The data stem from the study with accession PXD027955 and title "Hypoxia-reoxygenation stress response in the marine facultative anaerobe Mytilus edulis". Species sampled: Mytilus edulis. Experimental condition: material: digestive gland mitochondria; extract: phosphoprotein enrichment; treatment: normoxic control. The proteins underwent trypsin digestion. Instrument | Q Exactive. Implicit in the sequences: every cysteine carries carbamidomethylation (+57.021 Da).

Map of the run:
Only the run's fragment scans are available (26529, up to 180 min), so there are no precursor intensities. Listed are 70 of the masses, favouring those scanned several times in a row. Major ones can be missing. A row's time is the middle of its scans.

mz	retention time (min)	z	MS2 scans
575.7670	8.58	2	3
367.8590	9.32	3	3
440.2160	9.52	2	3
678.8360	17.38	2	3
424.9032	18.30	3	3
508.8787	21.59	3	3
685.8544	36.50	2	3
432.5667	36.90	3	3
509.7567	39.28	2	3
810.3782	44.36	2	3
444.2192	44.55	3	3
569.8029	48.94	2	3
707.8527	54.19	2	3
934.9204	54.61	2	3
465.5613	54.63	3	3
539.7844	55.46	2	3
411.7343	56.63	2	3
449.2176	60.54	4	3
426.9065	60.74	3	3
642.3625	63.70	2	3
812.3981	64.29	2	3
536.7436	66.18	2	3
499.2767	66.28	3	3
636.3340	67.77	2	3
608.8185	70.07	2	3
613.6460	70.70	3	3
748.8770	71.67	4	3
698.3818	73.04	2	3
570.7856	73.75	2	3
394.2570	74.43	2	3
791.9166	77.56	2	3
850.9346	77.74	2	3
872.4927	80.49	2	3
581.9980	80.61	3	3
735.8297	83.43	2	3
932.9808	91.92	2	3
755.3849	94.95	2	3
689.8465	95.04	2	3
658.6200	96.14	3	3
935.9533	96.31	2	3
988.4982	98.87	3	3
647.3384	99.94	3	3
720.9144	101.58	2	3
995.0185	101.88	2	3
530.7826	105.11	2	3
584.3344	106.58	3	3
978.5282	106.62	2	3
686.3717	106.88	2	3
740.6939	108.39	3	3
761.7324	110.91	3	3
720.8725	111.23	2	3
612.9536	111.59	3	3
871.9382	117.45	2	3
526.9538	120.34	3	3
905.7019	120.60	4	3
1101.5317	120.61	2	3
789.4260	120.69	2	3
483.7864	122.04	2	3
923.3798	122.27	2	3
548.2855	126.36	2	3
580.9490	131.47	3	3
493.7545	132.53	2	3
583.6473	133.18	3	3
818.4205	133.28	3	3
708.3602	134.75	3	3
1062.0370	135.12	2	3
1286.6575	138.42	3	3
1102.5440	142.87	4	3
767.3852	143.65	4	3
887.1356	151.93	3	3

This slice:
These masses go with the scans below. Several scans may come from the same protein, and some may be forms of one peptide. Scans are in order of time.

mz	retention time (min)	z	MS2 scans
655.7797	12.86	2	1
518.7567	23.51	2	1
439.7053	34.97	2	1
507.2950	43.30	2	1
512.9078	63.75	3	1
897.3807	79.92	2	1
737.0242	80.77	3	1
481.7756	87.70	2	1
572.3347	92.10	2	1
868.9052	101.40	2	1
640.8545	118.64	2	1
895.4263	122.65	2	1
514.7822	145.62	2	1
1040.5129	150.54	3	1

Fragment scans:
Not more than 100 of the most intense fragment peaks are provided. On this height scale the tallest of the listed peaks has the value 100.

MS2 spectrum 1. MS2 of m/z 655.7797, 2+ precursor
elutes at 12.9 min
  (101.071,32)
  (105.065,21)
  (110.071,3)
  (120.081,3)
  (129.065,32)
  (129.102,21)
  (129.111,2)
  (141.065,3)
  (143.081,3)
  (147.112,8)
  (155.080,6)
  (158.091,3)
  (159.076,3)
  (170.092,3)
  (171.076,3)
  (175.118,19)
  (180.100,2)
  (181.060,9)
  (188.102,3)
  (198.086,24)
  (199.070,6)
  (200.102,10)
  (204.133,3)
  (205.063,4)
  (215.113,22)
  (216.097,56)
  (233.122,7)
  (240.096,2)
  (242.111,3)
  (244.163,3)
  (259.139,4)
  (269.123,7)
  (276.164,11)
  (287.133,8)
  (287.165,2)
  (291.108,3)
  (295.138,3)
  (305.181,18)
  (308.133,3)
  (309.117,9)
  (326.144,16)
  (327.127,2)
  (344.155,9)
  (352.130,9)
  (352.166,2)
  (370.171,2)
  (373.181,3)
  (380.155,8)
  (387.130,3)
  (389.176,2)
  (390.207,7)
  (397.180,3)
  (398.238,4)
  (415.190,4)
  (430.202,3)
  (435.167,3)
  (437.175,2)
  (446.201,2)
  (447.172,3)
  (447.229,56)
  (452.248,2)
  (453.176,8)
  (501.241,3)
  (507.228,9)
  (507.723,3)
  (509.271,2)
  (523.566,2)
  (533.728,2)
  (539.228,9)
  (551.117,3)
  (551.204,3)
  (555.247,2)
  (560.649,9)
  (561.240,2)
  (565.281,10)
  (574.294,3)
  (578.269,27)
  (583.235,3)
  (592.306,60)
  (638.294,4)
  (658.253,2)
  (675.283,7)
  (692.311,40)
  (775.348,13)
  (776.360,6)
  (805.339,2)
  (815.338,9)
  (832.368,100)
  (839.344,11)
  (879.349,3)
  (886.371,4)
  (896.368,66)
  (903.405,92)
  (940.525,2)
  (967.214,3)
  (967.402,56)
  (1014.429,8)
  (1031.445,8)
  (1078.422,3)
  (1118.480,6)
First choice: GASQAGM[Oxidation]NMGNTR, probability 99%
Source protein: Transgelin (MEDL_38636, A0A8S3T4M4)
Assignments:
- 175.12: y1 +R
- 276.16: y2 +T
- 390.21: y3 +N
- 447.23: y4 +G
- 578.27: y5 +M
- 692.31: y6 +N
- 839.34: y7 +M[Oxidation]
- 896.37: y8 +G
- 967.40: y9 +A
- 129.07: b2 +GA
- 216.10: b3 +S
- 344.16: b4 +Q
- 415.19: b5 +A
- 158.09: y1-NH3
- 259.14: y2-NH3
- 373.18: y3-NH3
- 430.20: y4-NH3
- 561.24: y5-NH3
- 675.28: y6-NH3
- 775.35: y7-CH4SO
- 832.37: y8-CH4SO
- 903.41: y9-CH4SO
- 539.23: y10-H2O++
- 583.24: y11-NH3++
- 198.09: b3-H2O
- 326.14: b4-H2O
- 327.13: b4-NH3
- 397.18: b5-H2O
- 555.25: b7-CH4SO
- 101.07: a2
- 188.10: a3
- 141.07: int. AS-H2O
- 159.08: int. AS
- 200.10: int. QA
- 205.06: int. GM[Oxidation]
- 269.12: int. ASQ-H2O
- 287.13: int. ASQ

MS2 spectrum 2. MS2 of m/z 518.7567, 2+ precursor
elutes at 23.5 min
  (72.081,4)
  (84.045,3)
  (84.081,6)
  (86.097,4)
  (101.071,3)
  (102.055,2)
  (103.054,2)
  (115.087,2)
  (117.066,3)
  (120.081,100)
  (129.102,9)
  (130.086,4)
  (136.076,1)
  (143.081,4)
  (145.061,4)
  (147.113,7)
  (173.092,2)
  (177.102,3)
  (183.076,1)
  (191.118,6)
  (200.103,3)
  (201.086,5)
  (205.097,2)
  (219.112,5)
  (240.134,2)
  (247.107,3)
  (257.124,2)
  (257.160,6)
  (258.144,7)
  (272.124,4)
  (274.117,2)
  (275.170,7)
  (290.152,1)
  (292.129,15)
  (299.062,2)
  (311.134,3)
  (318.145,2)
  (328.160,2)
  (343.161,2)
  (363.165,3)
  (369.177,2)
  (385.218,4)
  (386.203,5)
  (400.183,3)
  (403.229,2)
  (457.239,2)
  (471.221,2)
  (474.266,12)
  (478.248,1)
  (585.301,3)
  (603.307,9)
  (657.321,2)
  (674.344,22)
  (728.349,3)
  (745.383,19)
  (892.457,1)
First choice: SGFAAEAQQK, probability 99%
Source protein: Transgelin (MEDL_38636, A0A8S3T4M4)
Assignments:
- 147.11: y1 +K
- 275.17: y2 +Q
- 403.23: y3 +Q
- 474.27: y4 +A
- 603.31: y5 +E
- 674.34: y6 +A
- 745.38: y7 +A
- 892.46: y8 +F
- 145.06: b2 +SG
- 292.13: b3 +F
- 363.17: b4 +A
- 129.10: y1-H2O
- 130.09: y1-NH3
- 257.16: y2-H2O
- 258.14: y2-NH3
- 385.22: y3-H2O
- 386.20: y3-NH3
- 457.24: y4-NH3
- 585.30: y5-H2O
- 657.32: y6-NH3
- 728.35: y7-NH3
- 274.12: b3-H2O
- 117.07: a2
- 115.09: int. AA-CO
- 143.08: int. AA
- 173.09: int. AE-CO
- 177.10: int. GF-CO
- 183.08: int. AE-H2O
- 191.12: int. FA-CO
- 200.10: int. AQ
- 201.09: int. AE
- 205.10: int. GF
- 219.11: int. FA
- 257.12: int. QQ
- 272.12: int. AAE
- 290.15: int. FAA
- 328.16: int. AQQ
- 343.16: int. AAEA
- 400.18: int. AEAQ
- 84.05: immonium E-H2O
- 84.08: immonium K-NH3
- 101.07: immonium Q
- 102.06: immonium E
- 120.08: immonium F

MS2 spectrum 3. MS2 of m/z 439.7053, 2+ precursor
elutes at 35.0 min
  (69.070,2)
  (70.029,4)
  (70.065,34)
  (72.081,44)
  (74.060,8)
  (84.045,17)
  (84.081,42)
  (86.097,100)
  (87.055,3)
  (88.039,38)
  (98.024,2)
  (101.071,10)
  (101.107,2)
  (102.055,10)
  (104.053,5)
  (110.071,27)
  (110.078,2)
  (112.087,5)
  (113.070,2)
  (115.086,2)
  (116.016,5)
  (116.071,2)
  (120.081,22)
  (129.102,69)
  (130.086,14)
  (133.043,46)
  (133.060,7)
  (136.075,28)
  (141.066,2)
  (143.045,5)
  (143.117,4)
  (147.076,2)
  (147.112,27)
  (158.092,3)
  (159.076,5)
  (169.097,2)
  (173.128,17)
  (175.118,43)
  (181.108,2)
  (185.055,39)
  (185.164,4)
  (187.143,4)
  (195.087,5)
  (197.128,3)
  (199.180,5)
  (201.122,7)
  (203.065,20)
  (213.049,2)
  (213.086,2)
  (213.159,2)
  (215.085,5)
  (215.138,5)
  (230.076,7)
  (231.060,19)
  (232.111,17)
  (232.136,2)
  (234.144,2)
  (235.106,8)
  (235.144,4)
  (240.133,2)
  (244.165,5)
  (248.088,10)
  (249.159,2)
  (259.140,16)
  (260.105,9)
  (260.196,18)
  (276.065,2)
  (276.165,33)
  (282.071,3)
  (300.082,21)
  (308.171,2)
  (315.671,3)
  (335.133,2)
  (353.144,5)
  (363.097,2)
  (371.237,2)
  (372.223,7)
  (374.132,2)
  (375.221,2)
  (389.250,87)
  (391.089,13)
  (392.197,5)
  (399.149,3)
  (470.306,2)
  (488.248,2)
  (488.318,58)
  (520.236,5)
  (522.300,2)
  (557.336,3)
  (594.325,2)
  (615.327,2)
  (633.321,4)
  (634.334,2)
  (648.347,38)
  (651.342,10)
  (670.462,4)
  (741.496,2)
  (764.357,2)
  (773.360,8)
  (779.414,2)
First choice: DDCVITR, probability 99%
Source protein: LMBRD1 (MEDL_8687, A0A8S3QA04)
Assignments:
- 175.12: y1 +R
- 276.17: y2 +T
- 389.25: y3 +I
- 488.32: y4 +V
- 648.35: y5 +C
- 231.06: b2 +DD
- 391.09: b3 +C
- 158.09: y1-NH3
- 259.14: y2-NH3
- 371.24: y3-H2O
- 372.22: y3-NH3
- 470.31: y4-H2O
- 315.67: y5-H2O++
- 213.05: b2-H2O
- 88.04: a1
- 203.07: a2
- 363.10: a3
- 185.16: int. VI-CO
- 187.14: int. IT-CO
- 197.13: int. IT-H2O
- 213.16: int. VI
- 215.14: int. IT
- 232.11: int. CV-CO
- 260.11: int. CV
- 276.07: int. DC
- 72.08: immonium V
- 74.06: immonium T
- 86.10: immonium L/I
- 112.09: immonium R-NH3
- 133.04: immonium C(cam)

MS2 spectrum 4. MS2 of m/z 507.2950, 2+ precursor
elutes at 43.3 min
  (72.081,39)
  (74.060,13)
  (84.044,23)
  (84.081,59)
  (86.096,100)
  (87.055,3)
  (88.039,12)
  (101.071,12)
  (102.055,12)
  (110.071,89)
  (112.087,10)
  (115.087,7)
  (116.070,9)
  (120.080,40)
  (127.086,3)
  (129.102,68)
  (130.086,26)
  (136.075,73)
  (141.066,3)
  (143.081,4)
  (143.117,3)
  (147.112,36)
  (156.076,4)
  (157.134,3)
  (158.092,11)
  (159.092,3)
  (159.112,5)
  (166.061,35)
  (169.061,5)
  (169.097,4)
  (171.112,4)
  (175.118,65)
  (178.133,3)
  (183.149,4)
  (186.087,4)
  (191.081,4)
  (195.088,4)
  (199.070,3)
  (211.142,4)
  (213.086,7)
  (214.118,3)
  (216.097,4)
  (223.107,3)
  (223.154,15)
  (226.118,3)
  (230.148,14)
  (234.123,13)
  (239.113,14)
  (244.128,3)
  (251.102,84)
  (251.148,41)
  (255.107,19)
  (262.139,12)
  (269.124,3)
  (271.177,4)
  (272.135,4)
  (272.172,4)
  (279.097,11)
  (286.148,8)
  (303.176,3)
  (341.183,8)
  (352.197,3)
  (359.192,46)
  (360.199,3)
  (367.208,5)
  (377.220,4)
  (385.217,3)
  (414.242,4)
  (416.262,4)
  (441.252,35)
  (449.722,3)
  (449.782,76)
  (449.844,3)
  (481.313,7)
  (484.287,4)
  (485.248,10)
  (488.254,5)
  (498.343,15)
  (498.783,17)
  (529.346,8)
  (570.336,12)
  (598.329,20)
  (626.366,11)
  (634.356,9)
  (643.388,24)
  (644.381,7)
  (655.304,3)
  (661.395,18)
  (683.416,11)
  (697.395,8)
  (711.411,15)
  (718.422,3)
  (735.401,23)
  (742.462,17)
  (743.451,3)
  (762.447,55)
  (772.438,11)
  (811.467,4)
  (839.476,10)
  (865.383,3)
First choice: unknown

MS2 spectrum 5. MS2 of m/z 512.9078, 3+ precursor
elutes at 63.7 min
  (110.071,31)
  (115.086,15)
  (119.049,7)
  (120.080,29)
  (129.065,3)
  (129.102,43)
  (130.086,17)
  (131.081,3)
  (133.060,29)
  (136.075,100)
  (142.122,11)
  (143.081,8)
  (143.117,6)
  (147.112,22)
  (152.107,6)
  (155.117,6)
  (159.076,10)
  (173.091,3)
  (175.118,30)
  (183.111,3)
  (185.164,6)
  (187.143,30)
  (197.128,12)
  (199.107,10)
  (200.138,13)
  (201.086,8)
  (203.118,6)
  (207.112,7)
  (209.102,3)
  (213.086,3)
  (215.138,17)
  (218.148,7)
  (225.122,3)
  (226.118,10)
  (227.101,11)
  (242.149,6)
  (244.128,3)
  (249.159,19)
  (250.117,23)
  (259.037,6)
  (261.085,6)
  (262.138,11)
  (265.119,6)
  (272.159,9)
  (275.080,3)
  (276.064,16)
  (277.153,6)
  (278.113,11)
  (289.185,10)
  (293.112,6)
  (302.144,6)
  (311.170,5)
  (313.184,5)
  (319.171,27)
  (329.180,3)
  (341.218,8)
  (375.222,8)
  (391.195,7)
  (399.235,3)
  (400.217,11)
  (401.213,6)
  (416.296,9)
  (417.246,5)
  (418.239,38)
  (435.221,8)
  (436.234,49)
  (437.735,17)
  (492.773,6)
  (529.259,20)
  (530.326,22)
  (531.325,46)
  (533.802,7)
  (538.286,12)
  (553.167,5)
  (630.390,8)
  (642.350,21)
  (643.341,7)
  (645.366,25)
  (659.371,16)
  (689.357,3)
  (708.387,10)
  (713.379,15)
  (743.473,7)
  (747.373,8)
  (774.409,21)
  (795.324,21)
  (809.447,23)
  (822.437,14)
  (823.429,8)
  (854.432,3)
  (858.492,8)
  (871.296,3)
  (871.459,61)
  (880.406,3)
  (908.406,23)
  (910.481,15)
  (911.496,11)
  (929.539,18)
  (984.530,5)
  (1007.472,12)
First choice: DCNYLPENDLKR, probability 99%
Source protein: Serine/threonine-protein phosphatase (MEDL_33819, A0A8S3SQM5)
Assignments:
- 175.12: y1 +R
- 416.30: y3 +LK
- 531.33: y4 +D
- 645.37: y5 +N
- 774.41: y6 +E
- 871.46: y7 +P
- 436.23: y7++
- 492.77: y8++ +L
- 276.06: b2 +DC
- 553.17: b4 +NY
- 200.14: y3-NH3++
- 854.43: y7-NH3
- 391.20: int. NYL
- 136.08: immonium Y
Probably mixed in: AAEEAHADLVIVGSR (3+), giving b2 143.08, y3 319.17, y4 418.24, y6 630.39, y7 743.47, b8 795.32, b9 908.41, y9 929.54, b10 1007.47

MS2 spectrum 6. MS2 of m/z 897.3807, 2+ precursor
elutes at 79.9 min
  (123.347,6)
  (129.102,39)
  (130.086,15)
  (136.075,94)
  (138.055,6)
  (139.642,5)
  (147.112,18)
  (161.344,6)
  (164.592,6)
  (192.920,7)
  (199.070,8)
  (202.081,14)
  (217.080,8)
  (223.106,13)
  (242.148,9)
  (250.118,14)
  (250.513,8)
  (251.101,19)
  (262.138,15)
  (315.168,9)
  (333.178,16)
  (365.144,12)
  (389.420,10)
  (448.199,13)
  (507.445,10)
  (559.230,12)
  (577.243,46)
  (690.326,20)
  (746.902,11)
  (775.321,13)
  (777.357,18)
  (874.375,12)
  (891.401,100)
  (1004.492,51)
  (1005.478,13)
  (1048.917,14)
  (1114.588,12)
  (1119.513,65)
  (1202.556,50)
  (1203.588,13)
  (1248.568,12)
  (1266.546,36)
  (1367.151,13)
First choice: YSNYM[Oxidation]DINSLEDADK, probability 99%
Source protein: Phosphonoacetaldehyde hydrolase (MEDL_19683, A0A8S3R7M8)
Assignments:
- 147.11: y1 +K
- 262.14: y2 +D
- 333.18: y3 +A
- 448.20: y4 +D
- 577.24: y5 +E
- 690.33: y6 +L
- 777.36: y7 +S
- 891.40: y8 +N
- 1004.49: y9 +I
- 1119.51: y10 +D
- 1266.55: y11 +M[Oxidation]
- 251.10: b2 +YS
- 365.14: b3 +N
- 129.10: y1-H2O
- 130.09: y1-NH3
- 315.17: y3-H2O
- 559.23: y5-H2O
- 874.38: y8-NH3
- 223.11: a2
- 202.08: int. SN
- 136.08: immonium Y

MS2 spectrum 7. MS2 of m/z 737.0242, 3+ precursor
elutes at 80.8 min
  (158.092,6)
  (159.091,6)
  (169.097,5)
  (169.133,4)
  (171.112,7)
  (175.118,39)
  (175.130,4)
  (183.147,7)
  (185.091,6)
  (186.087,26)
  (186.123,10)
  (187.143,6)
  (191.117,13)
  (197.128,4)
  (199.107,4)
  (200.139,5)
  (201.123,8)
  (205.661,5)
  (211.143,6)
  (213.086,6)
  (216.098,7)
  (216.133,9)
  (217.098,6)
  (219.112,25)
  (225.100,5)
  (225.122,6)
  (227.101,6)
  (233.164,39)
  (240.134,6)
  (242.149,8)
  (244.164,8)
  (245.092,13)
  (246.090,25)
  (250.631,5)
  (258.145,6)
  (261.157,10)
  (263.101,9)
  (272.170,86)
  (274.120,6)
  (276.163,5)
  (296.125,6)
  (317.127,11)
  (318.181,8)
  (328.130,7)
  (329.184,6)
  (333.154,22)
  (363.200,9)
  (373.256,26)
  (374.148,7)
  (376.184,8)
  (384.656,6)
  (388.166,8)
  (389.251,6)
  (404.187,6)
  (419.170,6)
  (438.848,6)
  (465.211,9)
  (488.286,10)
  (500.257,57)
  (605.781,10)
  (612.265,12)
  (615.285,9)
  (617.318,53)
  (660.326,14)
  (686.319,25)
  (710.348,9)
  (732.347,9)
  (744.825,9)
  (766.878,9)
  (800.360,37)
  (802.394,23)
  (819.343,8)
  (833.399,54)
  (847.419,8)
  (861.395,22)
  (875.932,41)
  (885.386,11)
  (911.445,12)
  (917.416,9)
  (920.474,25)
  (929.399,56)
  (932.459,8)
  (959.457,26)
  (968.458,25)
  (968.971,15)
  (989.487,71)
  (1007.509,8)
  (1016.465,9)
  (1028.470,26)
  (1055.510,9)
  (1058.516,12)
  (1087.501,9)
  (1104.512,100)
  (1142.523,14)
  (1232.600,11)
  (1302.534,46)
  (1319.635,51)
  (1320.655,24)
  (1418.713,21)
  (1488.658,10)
First choice: AAMNAFANVSKN[Deamidated]GVTDEDVVR, probability 99%
Source protein: VMP1 (MEDL_10030, A0A8S3QK27)
Assignments:
- 175.12: y1 +R
- 373.26: y3 +VV
- 488.29: y4 +D
- 617.32: y5 +E
- 732.35: y6 +D
- 833.40: y7 +T
- 932.46: y8 +V
- 989.49: y9 +G
- 1104.51: y10 +N[Deamidated]
- 1232.60: y11 +K
- 1319.64: y12 +S
- 660.33: y12++
- 1418.71: y13 +V
- 766.88: y14++ +N
- 802.39: y15++ +A
- 875.93: y16++ +F
- 911.45: y17++ +A
- 274.12: b3 +AAM
- 388.17: b4 +N
- 861.40: b17++
- 968.46: b19++ +DV
- 158.09: y1-NH3
- 1087.50: y10-NH3
- 959.46: b10-H2O
- 240.13: int. GVT-H2O
- 258.15: int. GVT
- 317.13: int. AMN
- 333.15: int. NAF

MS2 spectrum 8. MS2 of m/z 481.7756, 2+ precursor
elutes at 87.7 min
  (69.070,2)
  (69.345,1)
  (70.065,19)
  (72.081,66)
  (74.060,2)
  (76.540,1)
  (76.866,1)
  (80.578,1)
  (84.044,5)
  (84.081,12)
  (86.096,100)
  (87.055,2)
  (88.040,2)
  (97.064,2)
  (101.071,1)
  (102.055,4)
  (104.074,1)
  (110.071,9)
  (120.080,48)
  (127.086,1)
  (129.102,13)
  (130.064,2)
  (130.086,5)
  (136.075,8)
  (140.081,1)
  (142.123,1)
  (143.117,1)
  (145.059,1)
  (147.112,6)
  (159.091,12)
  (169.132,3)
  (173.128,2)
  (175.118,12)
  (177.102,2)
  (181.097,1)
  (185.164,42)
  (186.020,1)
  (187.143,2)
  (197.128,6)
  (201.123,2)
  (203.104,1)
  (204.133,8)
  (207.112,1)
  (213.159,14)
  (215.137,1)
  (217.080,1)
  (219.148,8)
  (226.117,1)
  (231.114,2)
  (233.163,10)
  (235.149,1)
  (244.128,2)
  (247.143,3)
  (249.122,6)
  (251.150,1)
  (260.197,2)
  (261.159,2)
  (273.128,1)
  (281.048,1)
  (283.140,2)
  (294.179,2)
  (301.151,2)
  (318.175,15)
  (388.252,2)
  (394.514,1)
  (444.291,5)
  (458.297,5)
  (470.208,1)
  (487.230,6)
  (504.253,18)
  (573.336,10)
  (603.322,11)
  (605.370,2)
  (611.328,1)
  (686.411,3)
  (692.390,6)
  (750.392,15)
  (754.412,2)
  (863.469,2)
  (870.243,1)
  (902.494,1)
First choice: VLFVWNGK, probability 99%
Source protein: VIL1 (MEDL_37850, A0A8S3SZZ0)
Assignments:
- 147.11: y1 +K
- 204.13: y2 +G
- 318.18: y3 +N
- 504.25: y4 +W
- 603.32: y5 +V
- 750.39: y6 +F
- 863.47: y7 +L
- 213.16: b2 +VL
- 129.10: y1-H2O
- 130.09: y1-NH3
- 301.15: y3-NH3
- 487.23: y4-NH3
- 185.16: a2
- 219.15: int. FV-CO
- 233.16: int. LF-CO
- 247.14: int. FV
- 261.16: int. LF
- 72.08: immonium V
- 84.08: immonium K-NH3
- 86.10: immonium L/I
- 87.06: immonium N
- 120.08: immonium F
- 159.09: immonium W

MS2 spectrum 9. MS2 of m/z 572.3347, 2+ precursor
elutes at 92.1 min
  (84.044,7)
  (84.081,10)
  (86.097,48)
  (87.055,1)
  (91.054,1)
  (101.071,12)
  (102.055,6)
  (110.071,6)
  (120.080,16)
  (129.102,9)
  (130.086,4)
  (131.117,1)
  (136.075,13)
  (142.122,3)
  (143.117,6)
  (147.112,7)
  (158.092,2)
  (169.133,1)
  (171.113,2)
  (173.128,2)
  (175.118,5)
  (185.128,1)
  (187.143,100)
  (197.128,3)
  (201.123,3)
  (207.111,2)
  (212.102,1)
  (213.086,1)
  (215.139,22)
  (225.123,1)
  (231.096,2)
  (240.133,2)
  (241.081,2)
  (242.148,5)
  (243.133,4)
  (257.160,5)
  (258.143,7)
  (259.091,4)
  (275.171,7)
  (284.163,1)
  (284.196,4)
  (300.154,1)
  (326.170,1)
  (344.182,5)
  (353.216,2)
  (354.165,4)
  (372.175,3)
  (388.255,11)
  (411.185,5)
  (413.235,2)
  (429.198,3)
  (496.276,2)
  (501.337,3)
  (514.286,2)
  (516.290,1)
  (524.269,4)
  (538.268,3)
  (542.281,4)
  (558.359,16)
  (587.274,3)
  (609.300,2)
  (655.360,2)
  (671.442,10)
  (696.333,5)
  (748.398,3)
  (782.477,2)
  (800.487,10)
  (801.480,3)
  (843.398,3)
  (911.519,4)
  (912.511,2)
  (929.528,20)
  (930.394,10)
First choice: TLEELGLLQK, probability 99%
Source protein: Transmembrane protein 120B,Transmembrane protein 120 homolog,Transmembrane protein 120B-B,Transmembrane protein 120A,Transmembrane protein 120B-A (MEDL_9252, A0A8S3QC25)
Assignments:
- 147.11: y1 +K
- 275.17: y2 +Q
- 388.26: y3 +L
- 501.34: y4 +L
- 558.36: y5 +G
- 671.44: y6 +L
- 800.49: y7 +E
- 929.53: y8 +E
- 215.14: b2 +TL
- 344.18: b3 +E
- 129.10: y1-H2O
- 130.09: y1-NH3
- 257.16: y2-H2O
- 258.14: y2-NH3
- 782.48: y7-H2O
- 911.52: y8-H2O
- 197.13: b2-H2O
- 326.17: b3-H2O
- 187.14: a2
- 143.12: int. LG-CO
- 171.11: int. LG
- 225.12: int. LE-H2O
- 231.10: int. EE-CO
- 241.08: int. EE-H2O
- 242.15: int. LQ
- 243.13: int. LE
- 259.09: int. EE
- 284.20: int. LGL
- 300.15: int. ELG
- 354.17: int. LEE-H2O
- 372.18: int. LEE
- 413.24: int. ELGL
- 429.20: int. EELG
- 84.04: immonium E-H2O
- 84.08: immonium K-NH3
- 86.10: immonium L/I
- 101.07: immonium Q
- 102.06: immonium E

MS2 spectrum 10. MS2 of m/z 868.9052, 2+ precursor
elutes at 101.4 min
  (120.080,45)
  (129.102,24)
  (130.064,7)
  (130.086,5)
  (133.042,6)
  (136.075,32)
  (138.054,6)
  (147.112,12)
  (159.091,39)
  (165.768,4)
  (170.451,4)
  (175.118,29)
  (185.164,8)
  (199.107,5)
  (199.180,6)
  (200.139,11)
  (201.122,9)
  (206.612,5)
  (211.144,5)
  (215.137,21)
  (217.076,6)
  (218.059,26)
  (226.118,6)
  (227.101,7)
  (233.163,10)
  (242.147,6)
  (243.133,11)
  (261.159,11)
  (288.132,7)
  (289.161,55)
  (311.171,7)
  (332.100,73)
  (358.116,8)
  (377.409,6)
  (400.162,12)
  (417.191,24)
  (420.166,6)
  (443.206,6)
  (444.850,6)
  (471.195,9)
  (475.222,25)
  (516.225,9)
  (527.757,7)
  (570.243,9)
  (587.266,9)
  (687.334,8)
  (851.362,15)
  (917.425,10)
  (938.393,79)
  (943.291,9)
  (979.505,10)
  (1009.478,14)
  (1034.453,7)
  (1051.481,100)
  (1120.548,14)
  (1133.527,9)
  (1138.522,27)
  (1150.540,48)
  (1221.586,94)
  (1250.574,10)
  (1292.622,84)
First choice: CGNIAAVLSFNDADNR, probability 99%
Source protein: Serine/threonine-protein phosphatase (MEDL_33819, A0A8S3SQM5)
Assignments:
- 175.12: y1 +R
- 289.16: y2 +N
- 475.22: y4 +AD
- 851.36: y7 +FND
- 938.39: y8 +S
- 1051.48: y9 +L
- 1150.54: y10 +V
- 1221.59: y11 +A
- 1292.62: y12 +A
- 218.06: b2 +CG
- 332.10: b3 +N
- 516.23: b5 +IA
- 587.27: b6 +A
- 1034.45: y9-NH3
- 1133.53: y10-NH3
- 570.24: b6-NH3
- 133.04: a1
- 201.12: int. LS
- 242.15: int. AAV
- 120.08: immonium F

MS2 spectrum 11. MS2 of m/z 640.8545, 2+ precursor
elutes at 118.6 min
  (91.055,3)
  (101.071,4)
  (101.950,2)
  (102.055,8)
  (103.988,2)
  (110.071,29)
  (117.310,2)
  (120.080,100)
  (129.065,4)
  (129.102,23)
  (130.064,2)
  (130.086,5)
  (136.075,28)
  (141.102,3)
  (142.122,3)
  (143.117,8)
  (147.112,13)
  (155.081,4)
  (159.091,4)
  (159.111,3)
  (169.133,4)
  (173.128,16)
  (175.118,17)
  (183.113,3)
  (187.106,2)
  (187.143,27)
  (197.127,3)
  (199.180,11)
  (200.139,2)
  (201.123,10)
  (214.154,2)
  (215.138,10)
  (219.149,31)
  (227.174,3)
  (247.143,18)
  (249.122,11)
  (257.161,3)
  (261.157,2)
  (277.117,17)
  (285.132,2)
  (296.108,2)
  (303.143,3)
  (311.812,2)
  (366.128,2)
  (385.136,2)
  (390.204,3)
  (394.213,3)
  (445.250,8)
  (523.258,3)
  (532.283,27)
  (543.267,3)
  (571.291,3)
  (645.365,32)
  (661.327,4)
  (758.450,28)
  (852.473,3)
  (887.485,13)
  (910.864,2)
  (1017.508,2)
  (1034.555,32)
First choice: FVFEILSGNVR, probability 99%
Source protein: Novel STAND NTPase 3 domain-containing protein (MEDL_68073, A0A8S3VNM8)
Assignments:
- 175.12: y1 +R
- 445.25: y4 +GNV
- 532.28: y5 +S
- 645.37: y6 +L
- 758.45: y7 +I
- 887.49: y8 +E
- 1034.56: y9 +F
- 247.14: b2 +FV
- 394.21: b3 +F
- 523.26: b4 +E
- 257.16: y2-NH3
- 219.15: a2
- 173.13: int. LS-CO
- 183.11: int. LS-H2O
- 199.18: int. IL-CO
- 201.12: int. LS
- 227.17: int. IL
- 249.12: int. FE-CO
- 277.12: int. FE
- 390.20: int. FEI
- 102.06: immonium E
- 120.08: immonium F

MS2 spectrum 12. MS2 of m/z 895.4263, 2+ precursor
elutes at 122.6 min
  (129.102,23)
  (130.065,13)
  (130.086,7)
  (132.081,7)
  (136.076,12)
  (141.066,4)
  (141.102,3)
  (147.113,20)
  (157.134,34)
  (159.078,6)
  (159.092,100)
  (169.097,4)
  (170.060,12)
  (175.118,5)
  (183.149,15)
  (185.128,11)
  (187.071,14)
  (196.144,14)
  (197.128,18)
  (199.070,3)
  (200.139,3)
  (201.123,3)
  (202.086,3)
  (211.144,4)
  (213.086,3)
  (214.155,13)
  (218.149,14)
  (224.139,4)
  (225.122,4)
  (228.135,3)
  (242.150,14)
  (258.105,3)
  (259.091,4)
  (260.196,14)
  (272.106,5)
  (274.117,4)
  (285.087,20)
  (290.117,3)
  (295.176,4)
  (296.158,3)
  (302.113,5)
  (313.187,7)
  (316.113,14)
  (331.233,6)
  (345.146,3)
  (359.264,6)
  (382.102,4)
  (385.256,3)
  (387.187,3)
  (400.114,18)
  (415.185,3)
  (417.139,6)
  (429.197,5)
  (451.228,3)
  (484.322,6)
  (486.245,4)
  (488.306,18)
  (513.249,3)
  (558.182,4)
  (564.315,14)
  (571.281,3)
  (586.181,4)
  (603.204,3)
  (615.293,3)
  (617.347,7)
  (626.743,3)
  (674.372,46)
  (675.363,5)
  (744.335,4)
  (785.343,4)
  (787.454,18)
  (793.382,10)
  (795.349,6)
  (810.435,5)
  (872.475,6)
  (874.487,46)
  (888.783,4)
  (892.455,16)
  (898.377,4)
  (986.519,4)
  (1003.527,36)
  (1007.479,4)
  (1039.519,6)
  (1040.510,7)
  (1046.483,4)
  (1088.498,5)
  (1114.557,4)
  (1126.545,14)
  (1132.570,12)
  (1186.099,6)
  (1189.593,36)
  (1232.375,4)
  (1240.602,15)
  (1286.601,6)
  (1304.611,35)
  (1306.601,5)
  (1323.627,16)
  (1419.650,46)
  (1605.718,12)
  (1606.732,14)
First choice: AIWDDGEESLGEEVLK, probability 99%
Source protein: PSMC3 (MEDL_47177, A0A8S3TM25)
Assignments:
- 147.11: y1 +K
- 260.20: y2 +L
- 359.26: y3 +V
- 488.31: y4 +E
- 617.35: y5 +E
- 674.37: y6 +G
- 787.45: y7 +L
- 874.49: y8 +S
- 1003.53: y9 +E
- 1132.57: y10 +E
- 1189.59: y11 +G
- 1304.61: y12 +D
- 1419.65: y13 +D
- 1605.72: y14 +W
- 185.13: b2 +AI
- 129.10: y1-H2O
- 130.09: y1-NH3
- 1114.56: y10-H2O
- 1286.60: y12-H2O
- 157.13: a2
- 187.07: int. GE
- 201.12: int. SL
- 259.09: int. EE
- 274.12: int. WD-CO
- 302.11: int. WD
- 316.11: int. GEE
- 387.19: int. ESLG
- 417.14: int. WDD
- 429.20: int. LGEE
- 159.09: immonium W
- 1606.73: y14 iso1

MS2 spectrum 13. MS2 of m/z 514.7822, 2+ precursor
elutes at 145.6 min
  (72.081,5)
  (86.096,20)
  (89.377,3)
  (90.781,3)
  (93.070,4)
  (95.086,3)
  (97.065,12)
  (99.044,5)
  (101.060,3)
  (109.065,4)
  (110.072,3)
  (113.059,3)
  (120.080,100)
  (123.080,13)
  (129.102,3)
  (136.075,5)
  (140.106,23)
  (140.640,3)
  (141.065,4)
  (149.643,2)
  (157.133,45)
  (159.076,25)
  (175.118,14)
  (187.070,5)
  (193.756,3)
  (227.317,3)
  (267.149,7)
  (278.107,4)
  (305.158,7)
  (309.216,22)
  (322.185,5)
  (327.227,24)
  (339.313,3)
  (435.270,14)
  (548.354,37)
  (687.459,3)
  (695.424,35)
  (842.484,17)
First choice: DAFFLIFR, probability 99%
Source protein: Choline transporter-like protein (MEDL_68631, A0A8S3VKY0)
Assignments:
- 175.12: y1 +R
- 322.19: y2 +F
- 435.27: y3 +I
- 548.35: y4 +L
- 695.42: y5 +F
- 842.48: y6 +F
- 187.07: b2 +DA
- 305.16: y2-NH3
- 159.08: a2
- 86.10: immonium L/I
- 120.08: immonium F

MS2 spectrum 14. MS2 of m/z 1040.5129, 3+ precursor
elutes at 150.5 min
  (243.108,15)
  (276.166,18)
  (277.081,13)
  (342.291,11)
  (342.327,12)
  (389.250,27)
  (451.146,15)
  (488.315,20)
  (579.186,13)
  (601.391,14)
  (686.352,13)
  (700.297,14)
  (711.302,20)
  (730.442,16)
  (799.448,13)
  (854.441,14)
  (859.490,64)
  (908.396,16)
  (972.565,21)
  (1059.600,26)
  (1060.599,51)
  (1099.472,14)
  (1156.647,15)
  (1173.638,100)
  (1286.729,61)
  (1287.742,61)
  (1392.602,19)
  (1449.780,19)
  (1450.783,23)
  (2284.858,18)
First choice: no peptide assigned

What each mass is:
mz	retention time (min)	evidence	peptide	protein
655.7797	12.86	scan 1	GASQAGM[Oxidation]NMGNTR	Transgelin (A0A8S3T4M4)
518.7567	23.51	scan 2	SGFAAEAQQK	Transgelin (A0A8S3T4M4)
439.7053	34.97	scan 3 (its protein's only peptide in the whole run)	DDCVITR	LMBRD1 (A0A8S3QA04) (rests on one peptide)
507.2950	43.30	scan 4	no label	-
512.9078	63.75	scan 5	DCNYLPENDLKR	Serine/threonine-protein phosphatase (A0A8S3SQM5)
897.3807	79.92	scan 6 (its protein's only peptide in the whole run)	YSNYM[Oxidation]DINSLEDADK	Phosphonoacetaldehyde hydrolase (A0A8S3R7M8) (rests on one peptide)
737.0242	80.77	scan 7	AAMNAFANVSKN[Deamidated]GVTDEDVVR	VMP1 (A0A8S3QK27)
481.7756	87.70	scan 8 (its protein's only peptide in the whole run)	VLFVWNGK	VIL1 (A0A8S3SZZ0) (rests on one peptide)
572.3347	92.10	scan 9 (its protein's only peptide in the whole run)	TLEELGLLQK	Transmembrane protein 120B,Transmembrane protein 120 homolog,Transmembrane protein 120B-B,Transmembrane protein 120A,Transmembrane protein 120B-A (A0A8S3QC25) (rests on one peptide)
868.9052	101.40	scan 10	CGNIAAVLSFNDADNR	Serine/threonine-protein phosphatase (A0A8S3SQM5)
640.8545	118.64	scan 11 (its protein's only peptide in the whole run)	FVFEILSGNVR	Novel STAND NTPase 3 domain-containing protein (A0A8S3VNM8) (rests on one peptide)
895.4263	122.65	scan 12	AIWDDGEESLGEEVLK	PSMC3 (A0A8S3TM25)
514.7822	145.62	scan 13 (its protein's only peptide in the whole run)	DAFFLIFR	Choline transporter-like protein (A0A8S3VKY0) (rests on one peptide)
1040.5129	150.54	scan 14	no label	-

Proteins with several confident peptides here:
- Scans 1 and 2: 2 peptides of Transgelin (MEDL_38636, A0A8S3T4M4). These scans cover residues 8-17 and 177-189 of its 193 residues.
- Scans 5 and 10: 2 peptides of Serine/threonine-protein phosphatase (MEDL_33819, A0A8S3SQM5). These scans cover residues 35-46 and 239-254 of its 279 residues.